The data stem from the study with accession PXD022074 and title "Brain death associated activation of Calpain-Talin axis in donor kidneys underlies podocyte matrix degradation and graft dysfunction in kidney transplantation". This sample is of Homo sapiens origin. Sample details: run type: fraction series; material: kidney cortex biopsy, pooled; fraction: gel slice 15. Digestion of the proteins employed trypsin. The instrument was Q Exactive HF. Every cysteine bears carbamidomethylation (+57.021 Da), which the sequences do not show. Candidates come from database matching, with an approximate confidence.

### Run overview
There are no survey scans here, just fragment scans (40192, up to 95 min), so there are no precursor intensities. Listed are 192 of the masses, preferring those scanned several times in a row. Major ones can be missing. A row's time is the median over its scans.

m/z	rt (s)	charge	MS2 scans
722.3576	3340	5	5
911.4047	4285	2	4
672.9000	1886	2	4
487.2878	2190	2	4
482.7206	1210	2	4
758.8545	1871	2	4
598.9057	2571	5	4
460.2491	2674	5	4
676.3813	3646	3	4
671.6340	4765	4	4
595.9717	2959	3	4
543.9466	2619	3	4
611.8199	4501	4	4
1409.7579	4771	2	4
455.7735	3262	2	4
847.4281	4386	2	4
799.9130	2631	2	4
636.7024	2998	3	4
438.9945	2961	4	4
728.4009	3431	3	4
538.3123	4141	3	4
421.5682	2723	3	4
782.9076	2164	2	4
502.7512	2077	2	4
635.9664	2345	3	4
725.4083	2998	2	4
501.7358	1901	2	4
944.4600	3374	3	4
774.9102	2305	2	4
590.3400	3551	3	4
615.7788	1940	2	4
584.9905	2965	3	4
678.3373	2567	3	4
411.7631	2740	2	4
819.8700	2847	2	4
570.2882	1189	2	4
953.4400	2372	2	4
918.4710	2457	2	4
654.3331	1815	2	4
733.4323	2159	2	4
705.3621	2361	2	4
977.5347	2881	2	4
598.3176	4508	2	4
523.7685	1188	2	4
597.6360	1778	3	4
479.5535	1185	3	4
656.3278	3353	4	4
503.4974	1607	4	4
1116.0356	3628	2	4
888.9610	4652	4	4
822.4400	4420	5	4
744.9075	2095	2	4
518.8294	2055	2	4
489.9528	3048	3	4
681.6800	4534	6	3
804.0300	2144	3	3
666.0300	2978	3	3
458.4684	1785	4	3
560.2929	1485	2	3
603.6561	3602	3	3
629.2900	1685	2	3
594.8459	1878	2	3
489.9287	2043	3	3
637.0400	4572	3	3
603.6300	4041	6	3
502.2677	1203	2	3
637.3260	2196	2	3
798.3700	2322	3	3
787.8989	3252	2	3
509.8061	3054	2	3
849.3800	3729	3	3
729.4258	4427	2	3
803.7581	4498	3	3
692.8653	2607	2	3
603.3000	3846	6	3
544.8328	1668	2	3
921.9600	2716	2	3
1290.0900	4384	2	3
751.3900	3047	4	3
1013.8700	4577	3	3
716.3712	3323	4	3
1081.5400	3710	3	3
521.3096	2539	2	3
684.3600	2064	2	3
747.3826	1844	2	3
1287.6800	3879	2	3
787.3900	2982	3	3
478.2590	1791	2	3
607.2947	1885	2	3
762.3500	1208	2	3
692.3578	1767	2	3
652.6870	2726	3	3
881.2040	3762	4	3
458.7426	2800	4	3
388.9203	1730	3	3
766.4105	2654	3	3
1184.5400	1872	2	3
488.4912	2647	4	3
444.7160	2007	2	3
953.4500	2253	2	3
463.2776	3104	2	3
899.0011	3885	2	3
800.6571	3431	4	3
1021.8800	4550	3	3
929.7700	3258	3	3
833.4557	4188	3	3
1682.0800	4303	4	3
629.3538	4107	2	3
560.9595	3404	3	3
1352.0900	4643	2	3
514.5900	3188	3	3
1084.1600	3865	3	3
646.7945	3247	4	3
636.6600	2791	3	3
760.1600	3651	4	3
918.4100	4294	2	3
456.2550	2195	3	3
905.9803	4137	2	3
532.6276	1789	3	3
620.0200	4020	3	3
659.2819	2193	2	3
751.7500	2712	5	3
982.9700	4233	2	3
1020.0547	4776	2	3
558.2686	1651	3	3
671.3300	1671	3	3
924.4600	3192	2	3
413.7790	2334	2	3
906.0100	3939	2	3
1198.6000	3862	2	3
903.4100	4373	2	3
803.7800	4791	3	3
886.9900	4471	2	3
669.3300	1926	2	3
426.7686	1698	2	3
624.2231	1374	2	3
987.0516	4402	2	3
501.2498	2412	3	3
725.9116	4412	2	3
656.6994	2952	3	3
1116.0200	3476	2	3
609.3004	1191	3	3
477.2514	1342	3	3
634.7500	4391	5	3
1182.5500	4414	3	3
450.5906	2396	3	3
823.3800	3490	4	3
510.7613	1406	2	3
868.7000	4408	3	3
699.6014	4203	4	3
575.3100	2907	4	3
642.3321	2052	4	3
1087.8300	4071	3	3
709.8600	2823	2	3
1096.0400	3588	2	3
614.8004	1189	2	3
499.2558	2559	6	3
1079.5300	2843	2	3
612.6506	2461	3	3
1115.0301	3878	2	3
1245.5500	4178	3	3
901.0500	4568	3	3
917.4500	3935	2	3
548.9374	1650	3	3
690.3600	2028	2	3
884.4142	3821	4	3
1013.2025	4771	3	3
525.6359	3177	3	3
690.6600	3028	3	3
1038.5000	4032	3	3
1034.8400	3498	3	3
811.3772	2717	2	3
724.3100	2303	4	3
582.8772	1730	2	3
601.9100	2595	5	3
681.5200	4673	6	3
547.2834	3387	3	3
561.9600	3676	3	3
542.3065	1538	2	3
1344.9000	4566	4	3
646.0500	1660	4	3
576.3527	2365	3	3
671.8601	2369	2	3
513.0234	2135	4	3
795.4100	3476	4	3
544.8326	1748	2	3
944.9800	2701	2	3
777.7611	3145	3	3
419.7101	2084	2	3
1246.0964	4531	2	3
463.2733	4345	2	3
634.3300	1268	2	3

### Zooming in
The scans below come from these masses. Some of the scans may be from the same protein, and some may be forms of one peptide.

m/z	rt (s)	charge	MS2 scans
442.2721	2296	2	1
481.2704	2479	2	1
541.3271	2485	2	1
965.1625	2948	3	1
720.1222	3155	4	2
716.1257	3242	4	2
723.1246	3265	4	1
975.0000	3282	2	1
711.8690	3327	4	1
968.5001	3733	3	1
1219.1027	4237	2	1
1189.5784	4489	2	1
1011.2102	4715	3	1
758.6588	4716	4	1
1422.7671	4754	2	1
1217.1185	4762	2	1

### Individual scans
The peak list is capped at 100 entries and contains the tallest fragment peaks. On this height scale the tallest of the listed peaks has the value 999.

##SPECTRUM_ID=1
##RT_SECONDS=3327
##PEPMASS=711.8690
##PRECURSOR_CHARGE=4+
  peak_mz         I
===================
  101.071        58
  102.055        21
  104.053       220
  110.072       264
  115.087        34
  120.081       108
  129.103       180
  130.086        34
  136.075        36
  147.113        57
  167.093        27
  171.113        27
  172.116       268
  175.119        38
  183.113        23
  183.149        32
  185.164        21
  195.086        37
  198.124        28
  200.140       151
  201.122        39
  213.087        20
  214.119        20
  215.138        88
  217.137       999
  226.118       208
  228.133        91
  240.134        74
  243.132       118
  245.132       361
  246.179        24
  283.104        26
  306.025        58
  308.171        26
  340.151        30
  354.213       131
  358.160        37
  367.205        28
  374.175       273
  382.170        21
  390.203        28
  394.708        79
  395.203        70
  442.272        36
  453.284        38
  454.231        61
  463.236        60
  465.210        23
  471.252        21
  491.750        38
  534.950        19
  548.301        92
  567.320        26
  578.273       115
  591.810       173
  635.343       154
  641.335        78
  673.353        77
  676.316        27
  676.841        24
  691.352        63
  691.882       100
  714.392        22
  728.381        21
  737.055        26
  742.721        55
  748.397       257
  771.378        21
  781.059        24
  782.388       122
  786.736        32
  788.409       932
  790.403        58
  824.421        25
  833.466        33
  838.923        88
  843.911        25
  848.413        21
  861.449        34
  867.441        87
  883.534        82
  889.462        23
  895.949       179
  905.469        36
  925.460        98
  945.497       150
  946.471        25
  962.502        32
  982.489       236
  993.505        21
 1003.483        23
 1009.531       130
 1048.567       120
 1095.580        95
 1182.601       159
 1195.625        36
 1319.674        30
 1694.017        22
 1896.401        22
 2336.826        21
Candidates, best first:
1. MLEIDPQKVNIN[Ammonia-loss]GGAVSLGHPIGMSGAR | moderate, 70%
Assignments: 217.137 a2; 788.409 y8; 245.132 b2; 374.175 b3; 110.072 H immonium; 748.397 y23³⁺; 982.489 y10; 104.053 M immonium; 226.118 PQ internal; 895.949 y19²⁺; 591.810 y12²⁺; 1182.601 y12; 200.140 NI-CO internal; 945.497 y20²⁺; 354.213 PQK internal; 1009.531 y21²⁺; 782.388 b15²⁺; 243.132 LE internal; 578.273 y6; 925.460 y9; 1095.580 y11; 228.133 NI internal; 215.138 LE-CO internal; 838.923 y18²⁺; 867.441 y26³⁺; 394.708 y8²⁺; 641.335 b11²⁺; 673.353 y21³⁺; 395.203 SLGH internal; 691.352 y7; 454.231 y9-H2O²⁺; 463.236 y9²⁺; 101.071 Q immonium; 201.122 SL internal; 175.119 y1; 491.750 y10²⁺; 453.284 PQKV internal; 195.086 GH internal; 358.160 EID internal; 786.736 y24³⁺; 340.151 EID-H2O internal; 390.203 y4; 198.124 PQ-CO internal; 171.113 AV internal; 167.093 GH-CO internal; 308.171 LGH internal; 283.104 N[Ammonia-loss]GGA internal; 567.320 PQKVN internal; 824.421 y25³⁺; 183.113 SL-H2O internal; 382.170 NIN[Ammonia-loss]G internal; 771.378 y8-NH3; 102.055 E immonium; 214.119 VN internal; 213.087 DP internal

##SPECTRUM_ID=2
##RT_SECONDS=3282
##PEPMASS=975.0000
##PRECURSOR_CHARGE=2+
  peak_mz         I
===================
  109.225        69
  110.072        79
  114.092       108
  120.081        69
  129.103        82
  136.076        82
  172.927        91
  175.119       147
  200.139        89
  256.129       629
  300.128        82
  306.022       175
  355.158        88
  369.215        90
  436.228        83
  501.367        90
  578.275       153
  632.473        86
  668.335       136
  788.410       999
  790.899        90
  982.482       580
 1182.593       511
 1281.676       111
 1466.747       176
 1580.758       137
Candidates, best first:
1. [Acetyl]-VNINGGAVSLGHPIGMSGAR | weak, 40%
Assignments: 788.410 y8; 256.129 b2; 982.482 y10; 1182.593 y12; 1466.747 y16; 578.275 y6; 175.119 y1; 668.335 b7; 1281.676 y13; 114.092 a1; 369.215 b3; 790.899 y17²⁺; 300.128 NGGA internal; 110.072 H immonium

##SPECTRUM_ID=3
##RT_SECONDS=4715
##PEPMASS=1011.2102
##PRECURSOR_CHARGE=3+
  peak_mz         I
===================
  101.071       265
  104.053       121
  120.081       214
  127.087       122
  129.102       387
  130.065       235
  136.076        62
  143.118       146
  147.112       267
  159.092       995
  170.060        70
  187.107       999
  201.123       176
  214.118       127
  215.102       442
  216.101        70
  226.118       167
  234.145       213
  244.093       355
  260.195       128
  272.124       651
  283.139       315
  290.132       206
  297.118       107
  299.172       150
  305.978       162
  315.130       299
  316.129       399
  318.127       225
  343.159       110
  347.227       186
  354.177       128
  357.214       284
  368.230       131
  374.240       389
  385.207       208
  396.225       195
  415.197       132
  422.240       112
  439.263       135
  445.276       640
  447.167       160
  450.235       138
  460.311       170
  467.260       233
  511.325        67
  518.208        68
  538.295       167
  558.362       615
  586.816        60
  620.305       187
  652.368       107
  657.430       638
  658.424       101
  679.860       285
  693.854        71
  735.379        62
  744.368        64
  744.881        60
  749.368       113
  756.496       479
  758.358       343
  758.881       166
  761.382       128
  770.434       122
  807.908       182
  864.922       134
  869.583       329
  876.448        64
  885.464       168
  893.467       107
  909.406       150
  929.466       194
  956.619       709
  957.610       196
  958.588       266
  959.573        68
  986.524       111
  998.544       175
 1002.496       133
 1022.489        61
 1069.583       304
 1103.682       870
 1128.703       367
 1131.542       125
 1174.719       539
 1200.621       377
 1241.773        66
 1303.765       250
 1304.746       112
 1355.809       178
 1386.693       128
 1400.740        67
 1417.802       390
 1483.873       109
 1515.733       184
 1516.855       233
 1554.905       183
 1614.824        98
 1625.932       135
Candidates, best first:
1. DVGLKKEDIAMWEVNEAFSLVVLANIK | very strong, 99%
Assignments: 187.107 a2; 159.092 W immonium; 1103.682 y10; 956.619 y9; 272.124 b3; 445.276 y4; 657.430 y6; 558.362 y5; 1174.719 y11; 756.496 y7; 215.102 b2; 316.129 WE internal; 1417.802 y13; 374.240 y3; 129.102 y1-H2O; 1200.621 b11; 244.093 NE internal; 869.583 y8; 1069.583 b10; 315.130 NEA internal; 357.214 y3-NH3; 147.112 y1; 1303.765 y12; 1516.855 y14; 318.127 MW internal; 120.081 F immonium; 385.207 b4; 290.132 MW-CO internal; 929.466 b16²⁺; 1515.733 b13; 807.908 b14²⁺; 201.123 SL internal; 998.544 b9; 885.464 b8; 447.167 MWE internal; 299.172 LAN internal; 864.922 b15²⁺; 415.197 WEV internal; 1386.693 b12; 260.195 y2; 214.118 VN internal; 770.434 b7; 104.053 M immonium; 749.368 b13-H2O²⁺; 343.159 EVN internal; 297.118 NEA-H2O internal; 1614.824 b14; 693.854 b12²⁺; 518.208 AMWE internal; 1400.740 y25-NH3²⁺

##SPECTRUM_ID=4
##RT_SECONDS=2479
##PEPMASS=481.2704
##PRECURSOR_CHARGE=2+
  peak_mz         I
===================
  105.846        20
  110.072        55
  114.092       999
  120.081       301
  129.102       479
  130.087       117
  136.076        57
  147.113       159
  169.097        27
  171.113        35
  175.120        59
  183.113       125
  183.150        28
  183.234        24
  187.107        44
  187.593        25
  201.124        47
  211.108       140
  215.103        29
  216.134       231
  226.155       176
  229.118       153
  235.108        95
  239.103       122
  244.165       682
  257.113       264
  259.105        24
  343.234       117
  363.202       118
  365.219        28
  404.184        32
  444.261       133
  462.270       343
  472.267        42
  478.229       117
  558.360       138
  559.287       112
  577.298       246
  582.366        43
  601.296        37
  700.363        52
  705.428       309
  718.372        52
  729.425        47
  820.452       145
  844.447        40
Candidates, best first:
1. [Acetyl]-VDFSKVPK | strong, 90%
Assignments: 114.092 a1; 244.165 y2; 129.102 y1-H2O; 462.270 FSKV internal; 705.428 y6; 120.081 F immonium; 257.113 b2; 216.134 SK internal; 226.155 y2-H2O; 147.113 y1; 229.118 a2; 820.452 y7; 558.360 y5; 239.103 b2-H2O; 363.202 FSK internal; 478.229 DFSK internal; 130.087 y1-NH3; 343.234 y3; 235.108 FS internal; 718.372 b6; 700.363 b6-H2O; 472.267 precursor-H2O²⁺; 601.296 b5-H2O; 404.184 b3

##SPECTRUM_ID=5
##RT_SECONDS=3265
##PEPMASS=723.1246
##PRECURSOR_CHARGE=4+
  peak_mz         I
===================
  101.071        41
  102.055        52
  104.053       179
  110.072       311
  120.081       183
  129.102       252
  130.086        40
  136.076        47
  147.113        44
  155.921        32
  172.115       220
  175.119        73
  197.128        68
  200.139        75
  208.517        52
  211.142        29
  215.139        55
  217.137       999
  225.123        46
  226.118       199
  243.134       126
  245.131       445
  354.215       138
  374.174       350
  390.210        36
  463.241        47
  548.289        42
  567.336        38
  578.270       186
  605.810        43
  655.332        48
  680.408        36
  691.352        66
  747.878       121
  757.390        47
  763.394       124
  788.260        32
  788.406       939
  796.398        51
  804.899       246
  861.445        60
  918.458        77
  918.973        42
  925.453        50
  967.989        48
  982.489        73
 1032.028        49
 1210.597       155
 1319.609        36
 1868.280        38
Candidates, best first:
1. MLEIDPQKVNINGGAVS[Formyl]LGHPIGMSGAR | strong, 90%
Assignments: 217.137 a2; 788.406 y8; 245.131 b2; 374.174 b3; 110.072 H immonium; 804.899 y17²⁺; 226.118 PQ internal; 578.270 y6; 104.053 M immonium; 1210.597 y12; 354.215 PQK internal; 243.134 LE internal; 763.394 y23³⁺; 747.878 y16²⁺; 918.458 y19²⁺; 982.489 y10; 175.119 y1; 691.352 y7; 861.445 y18²⁺; 215.139 LE-CO internal; 102.055 E immonium; 796.398 y17-NH3²⁺; 925.453 y9; 1032.028 y21²⁺; 967.989 y20²⁺; 655.332 y13²⁺; 463.241 y9²⁺; 225.123 LE-H2O internal; 605.810 y12²⁺; 548.289 y11²⁺; 101.071 Q immonium; 680.408 PQKVNI internal; 390.210 y4; 211.142 PI internal

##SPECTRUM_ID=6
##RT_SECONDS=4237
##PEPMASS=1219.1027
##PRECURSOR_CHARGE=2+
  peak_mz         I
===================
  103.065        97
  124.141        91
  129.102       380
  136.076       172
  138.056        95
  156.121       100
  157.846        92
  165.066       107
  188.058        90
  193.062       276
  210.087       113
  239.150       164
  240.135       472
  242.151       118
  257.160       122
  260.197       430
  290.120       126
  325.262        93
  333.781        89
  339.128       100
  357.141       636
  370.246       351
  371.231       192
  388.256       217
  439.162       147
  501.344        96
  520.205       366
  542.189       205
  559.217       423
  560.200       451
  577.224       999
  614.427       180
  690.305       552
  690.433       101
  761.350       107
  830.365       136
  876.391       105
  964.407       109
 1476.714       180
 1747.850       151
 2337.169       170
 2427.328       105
Candidates, best first:
1. [Acetyl]-QGEYGLASICNGGGGASAMLIQKL | weak, 40%
Assignments: 577.224 b5; 357.141 b3; 690.305 b6; 560.200 b5-NH3; 260.197 y2; 559.217 b5-H2O; 520.205 b4; 370.246 y3-H2O; 388.256 y3; 371.231 y3-NH3; 1476.714 y15; 614.427 y5; 136.076 Y immonium; 1747.850 y18; 830.365 b8-H2O; 290.120 SAM internal; 257.160 QK internal; 242.151 IQ internal; 210.087 b2-H2O; 761.350 b7; 339.128 b3-H2O; 501.344 y4

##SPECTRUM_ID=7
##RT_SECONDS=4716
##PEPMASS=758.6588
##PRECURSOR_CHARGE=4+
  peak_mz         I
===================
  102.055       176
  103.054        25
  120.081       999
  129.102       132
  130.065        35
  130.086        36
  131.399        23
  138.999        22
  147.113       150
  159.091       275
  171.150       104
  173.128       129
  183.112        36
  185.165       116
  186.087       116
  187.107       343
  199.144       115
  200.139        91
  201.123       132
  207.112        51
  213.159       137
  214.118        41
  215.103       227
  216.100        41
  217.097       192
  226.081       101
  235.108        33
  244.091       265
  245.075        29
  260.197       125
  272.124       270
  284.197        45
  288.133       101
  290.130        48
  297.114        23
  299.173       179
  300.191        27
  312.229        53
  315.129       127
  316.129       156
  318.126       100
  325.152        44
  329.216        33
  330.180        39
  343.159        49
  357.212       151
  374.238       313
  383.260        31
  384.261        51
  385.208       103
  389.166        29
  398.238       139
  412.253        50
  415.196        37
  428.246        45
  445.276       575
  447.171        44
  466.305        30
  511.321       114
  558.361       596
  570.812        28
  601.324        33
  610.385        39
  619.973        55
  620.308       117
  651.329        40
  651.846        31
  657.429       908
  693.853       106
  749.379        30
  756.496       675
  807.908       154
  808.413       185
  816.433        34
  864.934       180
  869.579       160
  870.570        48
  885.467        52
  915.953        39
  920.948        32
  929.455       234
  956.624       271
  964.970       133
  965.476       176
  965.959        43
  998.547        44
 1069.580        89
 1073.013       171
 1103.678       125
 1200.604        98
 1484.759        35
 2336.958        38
The same neutral mass as scan 3, in a different charge state and at about the same time. Shared peaks include scan 3's y3, y4, y5, y6, y7, y8, y9 and y10.
Candidates, best first:
1. DVGLKKEDIAMWEVNEAFSLVVLANIK | very strong, 99%
Assignments: 120.081 F immonium; 657.429 y6; 756.496 y7; 558.361 y5; 445.276 y4; 187.107 a2; 374.238 y3; 159.091 W immonium; 956.624 y9; 272.124 b3; 244.091 NE internal; 929.455 b16²⁺; 215.103 b2; 217.097 FS-H2O internal; 808.413 b14²⁺ 13C; 864.934 b15²⁺; 299.173 LAN internal; 965.476 b17²⁺ 13C; 102.055 E immonium; 1073.013 b19-H2O²⁺; 869.579 y8; 316.129 WE internal; 807.908 b14²⁺; 357.212 y3-NH3; 147.113 y1; 398.238 VLAN internal; 213.159 LV internal; 964.970 b17²⁺; 201.123 SL internal; 129.102 y1-H2O; 173.128 SL-CO internal; 315.129 NEA internal; 260.197 y2; 1103.678 y10; 620.308 b16³⁺ 13C; 186.087 AN internal; 185.165 LV-CO internal; 199.144 VV internal; 693.853 b12²⁺; 171.150 VV-CO internal; 385.208 b4; 226.081 NE-H2O internal; 288.133 WE-CO internal; 318.126 MW internal; 1069.580 b10; 619.973 b16³⁺; 312.229 LVV internal; 885.467 b8; 207.112 FS-CO internal; 412.253 LANI internal; 343.159 EVN internal; 290.130 MW-CO internal; 428.246 y4-NH3; 284.197 VLA internal; 447.171 MWE internal; 998.547 b9; 325.152 EVN-H2O internal; 214.118 VN internal; 415.196 WEV internal; 183.112 SL-H2O internal; 130.086 y1-NH3; 235.108 FS internal; 329.216 y6²⁺; 920.948 b16-NH3²⁺; 749.379 b13-H2O²⁺; 245.075 ED internal; 389.166 AMW internal; 300.191 SLV internal

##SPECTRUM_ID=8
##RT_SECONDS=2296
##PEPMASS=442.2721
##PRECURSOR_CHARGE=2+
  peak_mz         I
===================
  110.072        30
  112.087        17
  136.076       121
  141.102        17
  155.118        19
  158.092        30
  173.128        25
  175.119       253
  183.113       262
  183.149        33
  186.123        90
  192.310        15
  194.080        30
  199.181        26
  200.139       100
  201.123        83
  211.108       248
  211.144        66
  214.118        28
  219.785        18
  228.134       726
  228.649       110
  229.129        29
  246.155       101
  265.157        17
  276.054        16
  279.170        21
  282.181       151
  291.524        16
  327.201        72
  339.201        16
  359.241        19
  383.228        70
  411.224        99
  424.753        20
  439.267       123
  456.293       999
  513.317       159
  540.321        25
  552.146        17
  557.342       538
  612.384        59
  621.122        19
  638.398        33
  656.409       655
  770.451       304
Candidates, best first:
1. LNVTPLAR | very strong, 99%
Assignments: 456.293 y4; 228.134 b2; 656.409 y6; 557.342 y5; 770.451 y7; 183.113 VT-H2O internal; 175.119 y1; 211.108 b2-NH3; 282.181 PLA internal; 439.267 y4-NH3; 228.649 y4²⁺; 246.155 y2; 200.139 a2; 411.224 b4-NH3; 186.123 NV-CO internal; 201.123 VT internal; 327.201 b3; 383.228 TPLA internal; 211.144 PL internal; 183.149 PL-CO internal; 638.398 b6; 158.092 y1-NH3; 229.129 y2-NH3; 214.118 NV internal; 173.128 VT-CO internal; 540.321 y5-NH3; 279.170 y5²⁺; 359.241 y3; 112.087 R-NH3 immonium

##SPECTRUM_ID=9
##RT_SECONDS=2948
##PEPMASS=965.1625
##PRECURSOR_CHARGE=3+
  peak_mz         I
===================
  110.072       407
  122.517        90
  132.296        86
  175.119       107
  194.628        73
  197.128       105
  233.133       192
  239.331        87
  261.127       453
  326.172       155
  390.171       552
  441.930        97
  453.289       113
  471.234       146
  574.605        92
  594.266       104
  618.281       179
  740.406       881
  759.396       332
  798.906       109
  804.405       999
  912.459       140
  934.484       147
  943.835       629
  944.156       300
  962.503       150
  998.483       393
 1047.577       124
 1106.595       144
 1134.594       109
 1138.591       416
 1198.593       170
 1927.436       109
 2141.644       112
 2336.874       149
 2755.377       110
Candidates, best first:
1. M[Oxidation]LEIDPQKVNINGGAVSLGHPIGM[Oxidation]SGAR | strong, 90%
Assignments: 804.405 y8; 740.406 y8-CH4SO; 390.171 b3; 261.127 b2; 1138.591 y23²⁺; 110.072 H immonium; 998.483 y10; 233.133 a2; 618.281 b5; 1198.593 y12; 326.172 b3-CH4SO; 934.484 y10-CH4SO; 471.234 y9²⁺; 1106.595 y23-CH4SO²⁺; 912.459 y19²⁺; 798.906 b15²⁺; 1134.594 y12-CH4SO; 175.119 y1; 197.128 b2-CH4SO; 594.266 y6

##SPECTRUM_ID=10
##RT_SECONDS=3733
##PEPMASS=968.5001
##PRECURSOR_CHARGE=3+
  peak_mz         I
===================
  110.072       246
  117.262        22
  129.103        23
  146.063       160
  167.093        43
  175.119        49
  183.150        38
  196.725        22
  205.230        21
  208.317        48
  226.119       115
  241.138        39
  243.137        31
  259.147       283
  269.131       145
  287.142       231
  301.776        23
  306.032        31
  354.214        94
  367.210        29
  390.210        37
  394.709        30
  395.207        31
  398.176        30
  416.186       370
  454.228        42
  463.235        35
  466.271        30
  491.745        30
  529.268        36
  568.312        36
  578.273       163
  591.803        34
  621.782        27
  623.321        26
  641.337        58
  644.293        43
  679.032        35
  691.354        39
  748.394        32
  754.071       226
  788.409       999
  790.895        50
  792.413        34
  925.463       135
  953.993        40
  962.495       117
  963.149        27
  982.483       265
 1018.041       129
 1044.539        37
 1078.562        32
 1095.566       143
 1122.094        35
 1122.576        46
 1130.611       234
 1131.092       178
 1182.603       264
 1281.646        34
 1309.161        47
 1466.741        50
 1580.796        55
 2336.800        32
Against scan 5, the neutral mass is about 14.01 Da heavier. Shared peaks include scan 5's y1, y4, y6, y7, y8, y9, y9²⁺ and y10.
Candidates, best first:
1. [Acetyl]-MLEIDPQKVNINGGAVSLGHPIGMSGAR | strong, 90%
Assignments: 788.409 y8; 416.186 b3; 259.147 a2; 982.483 y10; 1182.603 y12; 110.072 H immonium; 1130.611 y23²⁺; 287.142 b2; 578.273 y6; 146.063 a1; 269.131 b2-H2O; 1095.566 y11; 925.463 y9; 1018.041 y21²⁺; 962.495 precursor-H2O³⁺; 226.119 PQ internal; 354.214 PQK internal; 641.337 y13²⁺; 1580.796 y17; 790.895 y17²⁺; 1466.741 y16; 175.119 y1; 1309.161 y26²⁺; 644.293 b5; 454.228 y9-H2O²⁺; 953.993 y20²⁺; 691.354 y7; 390.210 y4; 529.268 b4; 463.235 y9²⁺; 1122.094 y23-NH3²⁺; 591.803 y12²⁺; 1078.562 b9-H2O; 398.176 b3-H2O; 491.745 y10²⁺; 394.709 y8²⁺

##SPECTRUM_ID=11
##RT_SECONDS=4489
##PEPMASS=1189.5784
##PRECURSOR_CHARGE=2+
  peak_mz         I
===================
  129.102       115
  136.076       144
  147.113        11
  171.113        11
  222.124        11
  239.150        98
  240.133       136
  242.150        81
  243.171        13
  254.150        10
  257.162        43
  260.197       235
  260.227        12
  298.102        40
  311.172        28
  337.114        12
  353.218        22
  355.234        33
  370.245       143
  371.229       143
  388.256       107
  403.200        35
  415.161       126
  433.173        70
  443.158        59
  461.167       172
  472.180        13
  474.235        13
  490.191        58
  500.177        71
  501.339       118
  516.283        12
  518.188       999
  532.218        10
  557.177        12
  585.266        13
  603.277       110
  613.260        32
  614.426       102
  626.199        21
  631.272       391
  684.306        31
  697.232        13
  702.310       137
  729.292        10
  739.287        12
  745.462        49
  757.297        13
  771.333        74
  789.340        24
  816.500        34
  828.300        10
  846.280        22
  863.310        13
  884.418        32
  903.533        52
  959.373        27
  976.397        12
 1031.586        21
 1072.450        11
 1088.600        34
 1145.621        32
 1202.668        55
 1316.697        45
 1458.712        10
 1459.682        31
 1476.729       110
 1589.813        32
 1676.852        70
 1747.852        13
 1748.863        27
Candidates, best first:
1. [Gln->pyro-Glu]-QGEYGLASICNGGGGASAMLIQKL | very strong, 99%
Assignments: 518.188 b5; 631.272 b6; 260.197 y2; 461.167 b4; 136.076 Y immonium; 371.229 y3-NH3; 370.245 y3-H2O; 702.310 b7; 501.339 y4; 603.277 a6; 1476.729 y15; 388.256 y3; 614.426 y5; 242.150 IQ internal; 771.333 b8-H2O; 500.177 b5-H2O; 433.173 a4; 1676.852 y17; 443.158 b4-H2O; 490.191 a5; 903.533 y8; 745.462 y6; 1316.697 y14; 257.162 QK internal; 298.102 b3; 403.200 SAML internal; 816.500 y7; 355.234 LIQ internal; 613.260 b6-H2O; 1589.813 y16; 884.418 b9-H2O; 789.340 b8; 1031.586 y10; 243.171 y2-NH3; 171.113 GL internal; 1458.712 y15-H2O

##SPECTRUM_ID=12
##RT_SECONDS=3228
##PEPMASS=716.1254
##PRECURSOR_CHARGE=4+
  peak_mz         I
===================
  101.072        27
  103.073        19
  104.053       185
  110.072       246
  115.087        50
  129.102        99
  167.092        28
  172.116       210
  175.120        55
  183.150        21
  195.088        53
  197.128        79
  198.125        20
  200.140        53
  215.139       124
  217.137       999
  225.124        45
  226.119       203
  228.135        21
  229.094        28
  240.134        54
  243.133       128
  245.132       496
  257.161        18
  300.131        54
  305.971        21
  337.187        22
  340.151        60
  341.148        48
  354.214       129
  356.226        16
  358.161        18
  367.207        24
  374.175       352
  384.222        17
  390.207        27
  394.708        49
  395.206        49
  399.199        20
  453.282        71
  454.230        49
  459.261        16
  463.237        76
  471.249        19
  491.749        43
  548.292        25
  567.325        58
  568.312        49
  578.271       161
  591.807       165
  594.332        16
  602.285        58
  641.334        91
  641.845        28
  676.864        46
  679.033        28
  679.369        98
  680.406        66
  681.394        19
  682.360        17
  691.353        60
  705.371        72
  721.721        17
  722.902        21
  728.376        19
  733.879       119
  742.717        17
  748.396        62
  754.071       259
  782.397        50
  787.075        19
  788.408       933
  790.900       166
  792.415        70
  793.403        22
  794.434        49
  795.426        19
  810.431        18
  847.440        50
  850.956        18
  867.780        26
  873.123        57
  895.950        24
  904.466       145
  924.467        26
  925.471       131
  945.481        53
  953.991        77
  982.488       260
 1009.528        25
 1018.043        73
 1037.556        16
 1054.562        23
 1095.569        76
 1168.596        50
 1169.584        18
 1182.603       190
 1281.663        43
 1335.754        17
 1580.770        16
Relative to scan 5, the neutral mass is about 28.00 Da lighter. The peaks in common include that scan's y4, y6, y7, y8, y9, y9²⁺, y10 and y11²⁺. Moved by the same mass, divided by the ion's charge: that scan's y12 to 1182.603, y12²⁺ to 591.807, y13²⁺ to 641.334, y16²⁺ to 733.879, y18²⁺ to 847.440.
Candidates, best first:
1. MLEIDPQKVNINGGAVSLGHPIGMSGAR | very strong, 99%
Assignments: 217.137 a2; 788.408 y8; 245.132 b2; 374.175 b3; 982.488 y10; 754.071 y23³⁺; 110.072 H immonium; 226.119 PQ internal; 1182.603 y12; 104.053 M immonium; 790.900 b15²⁺; 591.807 y12²⁺; 578.271 y6; 904.466 y19²⁺; 925.471 y9; 354.214 PQK internal; 243.133 LE internal; 215.139 LE-CO internal; 733.879 y16²⁺; 641.334 y13²⁺; 953.991 y20²⁺; 463.237 y9²⁺; 1095.569 y11; 1018.043 y21²⁺; 705.371 y15²⁺; 453.282 PQKV internal; 792.415 y24³⁺; 680.406 PQKVNI internal; 340.151 EID-H2O internal; 691.353 y7; 567.325 PQKVN internal; 602.285 b5; 873.123 y26³⁺; 175.120 y1; 300.131 NGGA internal; 945.481 y20-NH3²⁺; 200.140 NI-CO internal; 195.088 GH internal; 1168.596 b10; 782.397 b15-NH3²⁺; 847.440 y18²⁺; 395.206 SLGH internal; 394.708 y8²⁺; 454.230 y9-H2O²⁺; 341.148 DPQ internal; 676.864 y14²⁺; 225.124 LE-H2O internal; 491.749 y10²⁺; 229.094 NGG internal; 167.092 GH-CO internal; 679.033 y21³⁺; 101.072 Q immonium; 390.207 y4; 1009.528 y21-NH3²⁺; 548.292 y11²⁺; 895.950 y19-NH3²⁺; 1054.562 b9; 228.135 NI internal; 198.125 PQ-CO internal; 399.199 NING internal; 471.249 LEID internal; 358.161 EID internal; 257.161 QK internal; 721.721 y22³⁺; 1037.556 b20²⁺

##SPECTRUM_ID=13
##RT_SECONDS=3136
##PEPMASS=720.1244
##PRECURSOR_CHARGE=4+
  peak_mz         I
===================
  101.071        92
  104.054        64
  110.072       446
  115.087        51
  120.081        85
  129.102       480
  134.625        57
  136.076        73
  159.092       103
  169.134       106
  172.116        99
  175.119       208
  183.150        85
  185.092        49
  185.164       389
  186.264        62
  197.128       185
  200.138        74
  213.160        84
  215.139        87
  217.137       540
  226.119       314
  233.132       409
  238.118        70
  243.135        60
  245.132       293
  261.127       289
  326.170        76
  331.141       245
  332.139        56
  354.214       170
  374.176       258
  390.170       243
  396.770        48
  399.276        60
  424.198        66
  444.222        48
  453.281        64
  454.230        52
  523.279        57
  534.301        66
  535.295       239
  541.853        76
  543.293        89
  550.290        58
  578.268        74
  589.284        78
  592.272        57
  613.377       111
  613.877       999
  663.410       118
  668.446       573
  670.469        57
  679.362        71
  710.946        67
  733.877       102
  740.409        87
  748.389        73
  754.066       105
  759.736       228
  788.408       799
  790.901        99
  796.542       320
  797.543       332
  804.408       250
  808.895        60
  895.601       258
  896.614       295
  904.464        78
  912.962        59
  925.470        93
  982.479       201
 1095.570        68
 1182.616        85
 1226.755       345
Against scan 9, the neutral mass is about 16.00 Da lighter. Recurring here: that scan's b2, b3 and y1. Moved by the same mass, divided by the ion's charge: that scan's y6 to 578.268, y8 to 788.408, y10 to 982.479, y12 to 1182.616, y19²⁺ to 904.464.
Candidates, best first:
1. M[Oxidation]LEIDPQKVNINGGAVSLGHPIGMSGAR | strong, 90%
Assignments: 788.408 y8; 110.072 H immonium; 233.132 a2; 261.127 b2; 390.170 b3; 175.119 y1; 982.479 y10; 197.128 b2-CH4SO; 354.214 PQK internal; 754.066 y23³⁺; 733.877 y16²⁺; 790.901 y17²⁺; 925.470 y9; 101.071 Q immonium; 1182.616 y12; 904.464 y19²⁺; 326.170 b3-CH4SO; 578.268 y6; 1095.570 y11; 453.281 PQKV internal; 104.054 M immonium; 454.230 y9-H2O²⁺

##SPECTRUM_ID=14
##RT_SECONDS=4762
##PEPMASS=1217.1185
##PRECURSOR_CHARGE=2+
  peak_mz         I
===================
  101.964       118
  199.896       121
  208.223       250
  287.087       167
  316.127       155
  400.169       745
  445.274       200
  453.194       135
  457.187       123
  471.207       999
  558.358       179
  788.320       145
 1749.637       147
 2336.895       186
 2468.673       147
Candidates, best first:
1. [Acetyl]-EDIAMWEVNEAFSLVVLANIK | weak, 40%
Assignments: 471.207 b4; 400.169 b3; 445.274 y4; 558.358 y5; 287.087 b2; 316.127 WE internal; 788.320 b6; 453.194 b4-H2O

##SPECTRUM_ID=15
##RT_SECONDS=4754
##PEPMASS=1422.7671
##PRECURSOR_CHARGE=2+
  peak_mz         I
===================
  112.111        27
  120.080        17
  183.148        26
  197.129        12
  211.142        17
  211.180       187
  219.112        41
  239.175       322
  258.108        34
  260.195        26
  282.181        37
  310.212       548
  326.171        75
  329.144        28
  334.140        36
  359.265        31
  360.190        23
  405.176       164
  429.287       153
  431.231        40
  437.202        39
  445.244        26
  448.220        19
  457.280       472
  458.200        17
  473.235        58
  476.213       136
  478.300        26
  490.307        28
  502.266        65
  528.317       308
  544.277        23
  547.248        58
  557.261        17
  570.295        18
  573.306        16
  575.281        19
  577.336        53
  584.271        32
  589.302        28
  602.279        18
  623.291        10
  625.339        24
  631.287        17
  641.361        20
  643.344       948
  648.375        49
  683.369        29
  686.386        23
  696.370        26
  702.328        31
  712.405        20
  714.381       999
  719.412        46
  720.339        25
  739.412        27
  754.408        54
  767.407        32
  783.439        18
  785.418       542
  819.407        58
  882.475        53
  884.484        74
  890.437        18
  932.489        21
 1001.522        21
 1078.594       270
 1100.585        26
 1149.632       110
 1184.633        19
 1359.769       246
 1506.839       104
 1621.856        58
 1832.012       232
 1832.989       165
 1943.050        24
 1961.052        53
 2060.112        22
Candidates, best first:
1. [Delta:H(2)C(2)]-IVAFADAAVEPIDFPIAPVYAASMVLK | strong, 90%
Assignments: 714.381 b7; 643.344 b6; 310.212 b3; 785.418 b8; 457.280 b4; 239.175 b2; 528.317 b5; 1078.594 y10; 1359.769 y13; 1832.012 y17; 211.180 a2; 405.176 AFAD internal; 429.287 a4; 1149.632 y11; 1506.839 y14; 326.171 VEP internal; 884.484 b9; 502.266 PVYAA internal; 473.235 PIDF internal; 1621.856 y15; 882.475 y8; 577.336 y5; 1961.052 y18; 648.375 y6; 719.412 y7; 219.112 AF internal; 431.231 APVY internal; 282.181 PIA internal; 334.140 FAD internal; 258.108 ADA internal; 767.407 b8-H2O; 359.265 y3; 490.307 y4; 589.302 PVYAAS internal; 329.144 ADAA internal; 112.111 a1; 696.370 b7-H2O; 478.300 PIAPV internal; 260.195 y2; 183.148 PI-CO internal; 625.339 b6-H2O; 686.386 a7; 360.190 PVY internal; 2060.112 y19; 641.361 PIAPVY internal; 570.295 PIDFP internal; 120.080 F immonium; 211.142 PI internal; 197.129 PV internal

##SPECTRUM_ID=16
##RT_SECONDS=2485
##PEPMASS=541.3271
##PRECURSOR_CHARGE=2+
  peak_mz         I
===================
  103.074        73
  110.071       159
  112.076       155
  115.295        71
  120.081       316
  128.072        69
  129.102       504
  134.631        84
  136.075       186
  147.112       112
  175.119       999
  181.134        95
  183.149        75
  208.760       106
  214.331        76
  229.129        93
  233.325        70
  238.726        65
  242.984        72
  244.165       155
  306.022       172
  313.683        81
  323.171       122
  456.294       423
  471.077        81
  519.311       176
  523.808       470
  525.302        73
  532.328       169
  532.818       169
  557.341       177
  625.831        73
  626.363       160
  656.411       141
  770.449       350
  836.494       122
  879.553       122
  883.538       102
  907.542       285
Compared with scan 8, this peptide measures about 198.11 Da heavier. Shared peaks include that scan's y1, y4, y5, y6 and y7. Moved by the same mass: scan 8's b6 to 836.494 (b7 here).
Candidates, best first:
1. [Acetyl]-RLNVTPLAR | strong, 85%
Assignments: 175.119 y1; 456.294 y4; 770.449 y7; 907.542 b8; 557.341 y5; 532.818 precursor-NH3²⁺; 532.328 precursor-H2O²⁺; 626.363 b5; 656.411 y6; 836.494 b7; 883.538 y8; 229.129 y2-NH3; 313.683 b5²⁺

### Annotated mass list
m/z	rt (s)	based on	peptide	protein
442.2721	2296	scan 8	LNVTPLAR	ACAT1
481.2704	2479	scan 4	[Acetyl]-VDFSKVPK	ACAT1
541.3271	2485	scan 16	[Acetyl]-RLNVTPLAR	ACAT1
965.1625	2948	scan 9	M[Oxidation]LEIDPQKVNINGGAVSLGHPIGM[Oxidation]SGAR	ACAT1
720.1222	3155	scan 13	M[Oxidation]LEIDPQKVNINGGAVSLGHPIGMSGAR	ACAT1
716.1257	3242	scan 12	MLEIDPQKVNINGGAVSLGHPIGMSGAR	ACAT1
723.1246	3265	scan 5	MLEIDPQKVNINGGAVS[Formyl]LGHPIGMSGAR	ACAT1
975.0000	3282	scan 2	[Acetyl]-VNINGGAVSLGHPIGMSGAR (only a guess)	ACAT1, if the peptide is right
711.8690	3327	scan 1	MLEIDPQKVNIN[Ammonia-loss]GGAVSLGHPIGMSGAR (uncertain)	ACAT1, if the peptide is right
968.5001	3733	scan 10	[Acetyl]-MLEIDPQKVNINGGAVSLGHPIGMSGAR	ACAT1
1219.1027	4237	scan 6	[Acetyl]-QGEYGLASICNGGGGASAMLIQKL (only a guess)	ACAT1, if the peptide is right
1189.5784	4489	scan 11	[Gln->pyro-Glu]-QGEYGLASICNGGGGASAMLIQKL	ACAT1
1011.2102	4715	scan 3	DVGLKKEDIAMWEVNEAFSLVVLANIK	ACAT1
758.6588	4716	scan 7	DVGLKKEDIAMWEVNEAFSLVVLANIK	ACAT1
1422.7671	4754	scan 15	[Delta:H(2)C(2)]-IVAFADAAVEPIDFPIAPVYAASMVLK	ACAT1
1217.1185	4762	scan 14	[Acetyl]-EDIAMWEVNEAFSLVVLANIK (only a guess)	ACAT1, if the peptide is right

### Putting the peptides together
- Scans 3, 4, 5, 7, 8, 9, 10, 11, 12, 13, 15 and 16: 7 peptides of Acetyl-CoA acetyltransferase, mitochondrial (ACAT1, P24752). These scans cover residues 259-266, 303-393 and 404-427 of its 427 residues. Scans 1, 2, 6 and 14 may belong here too.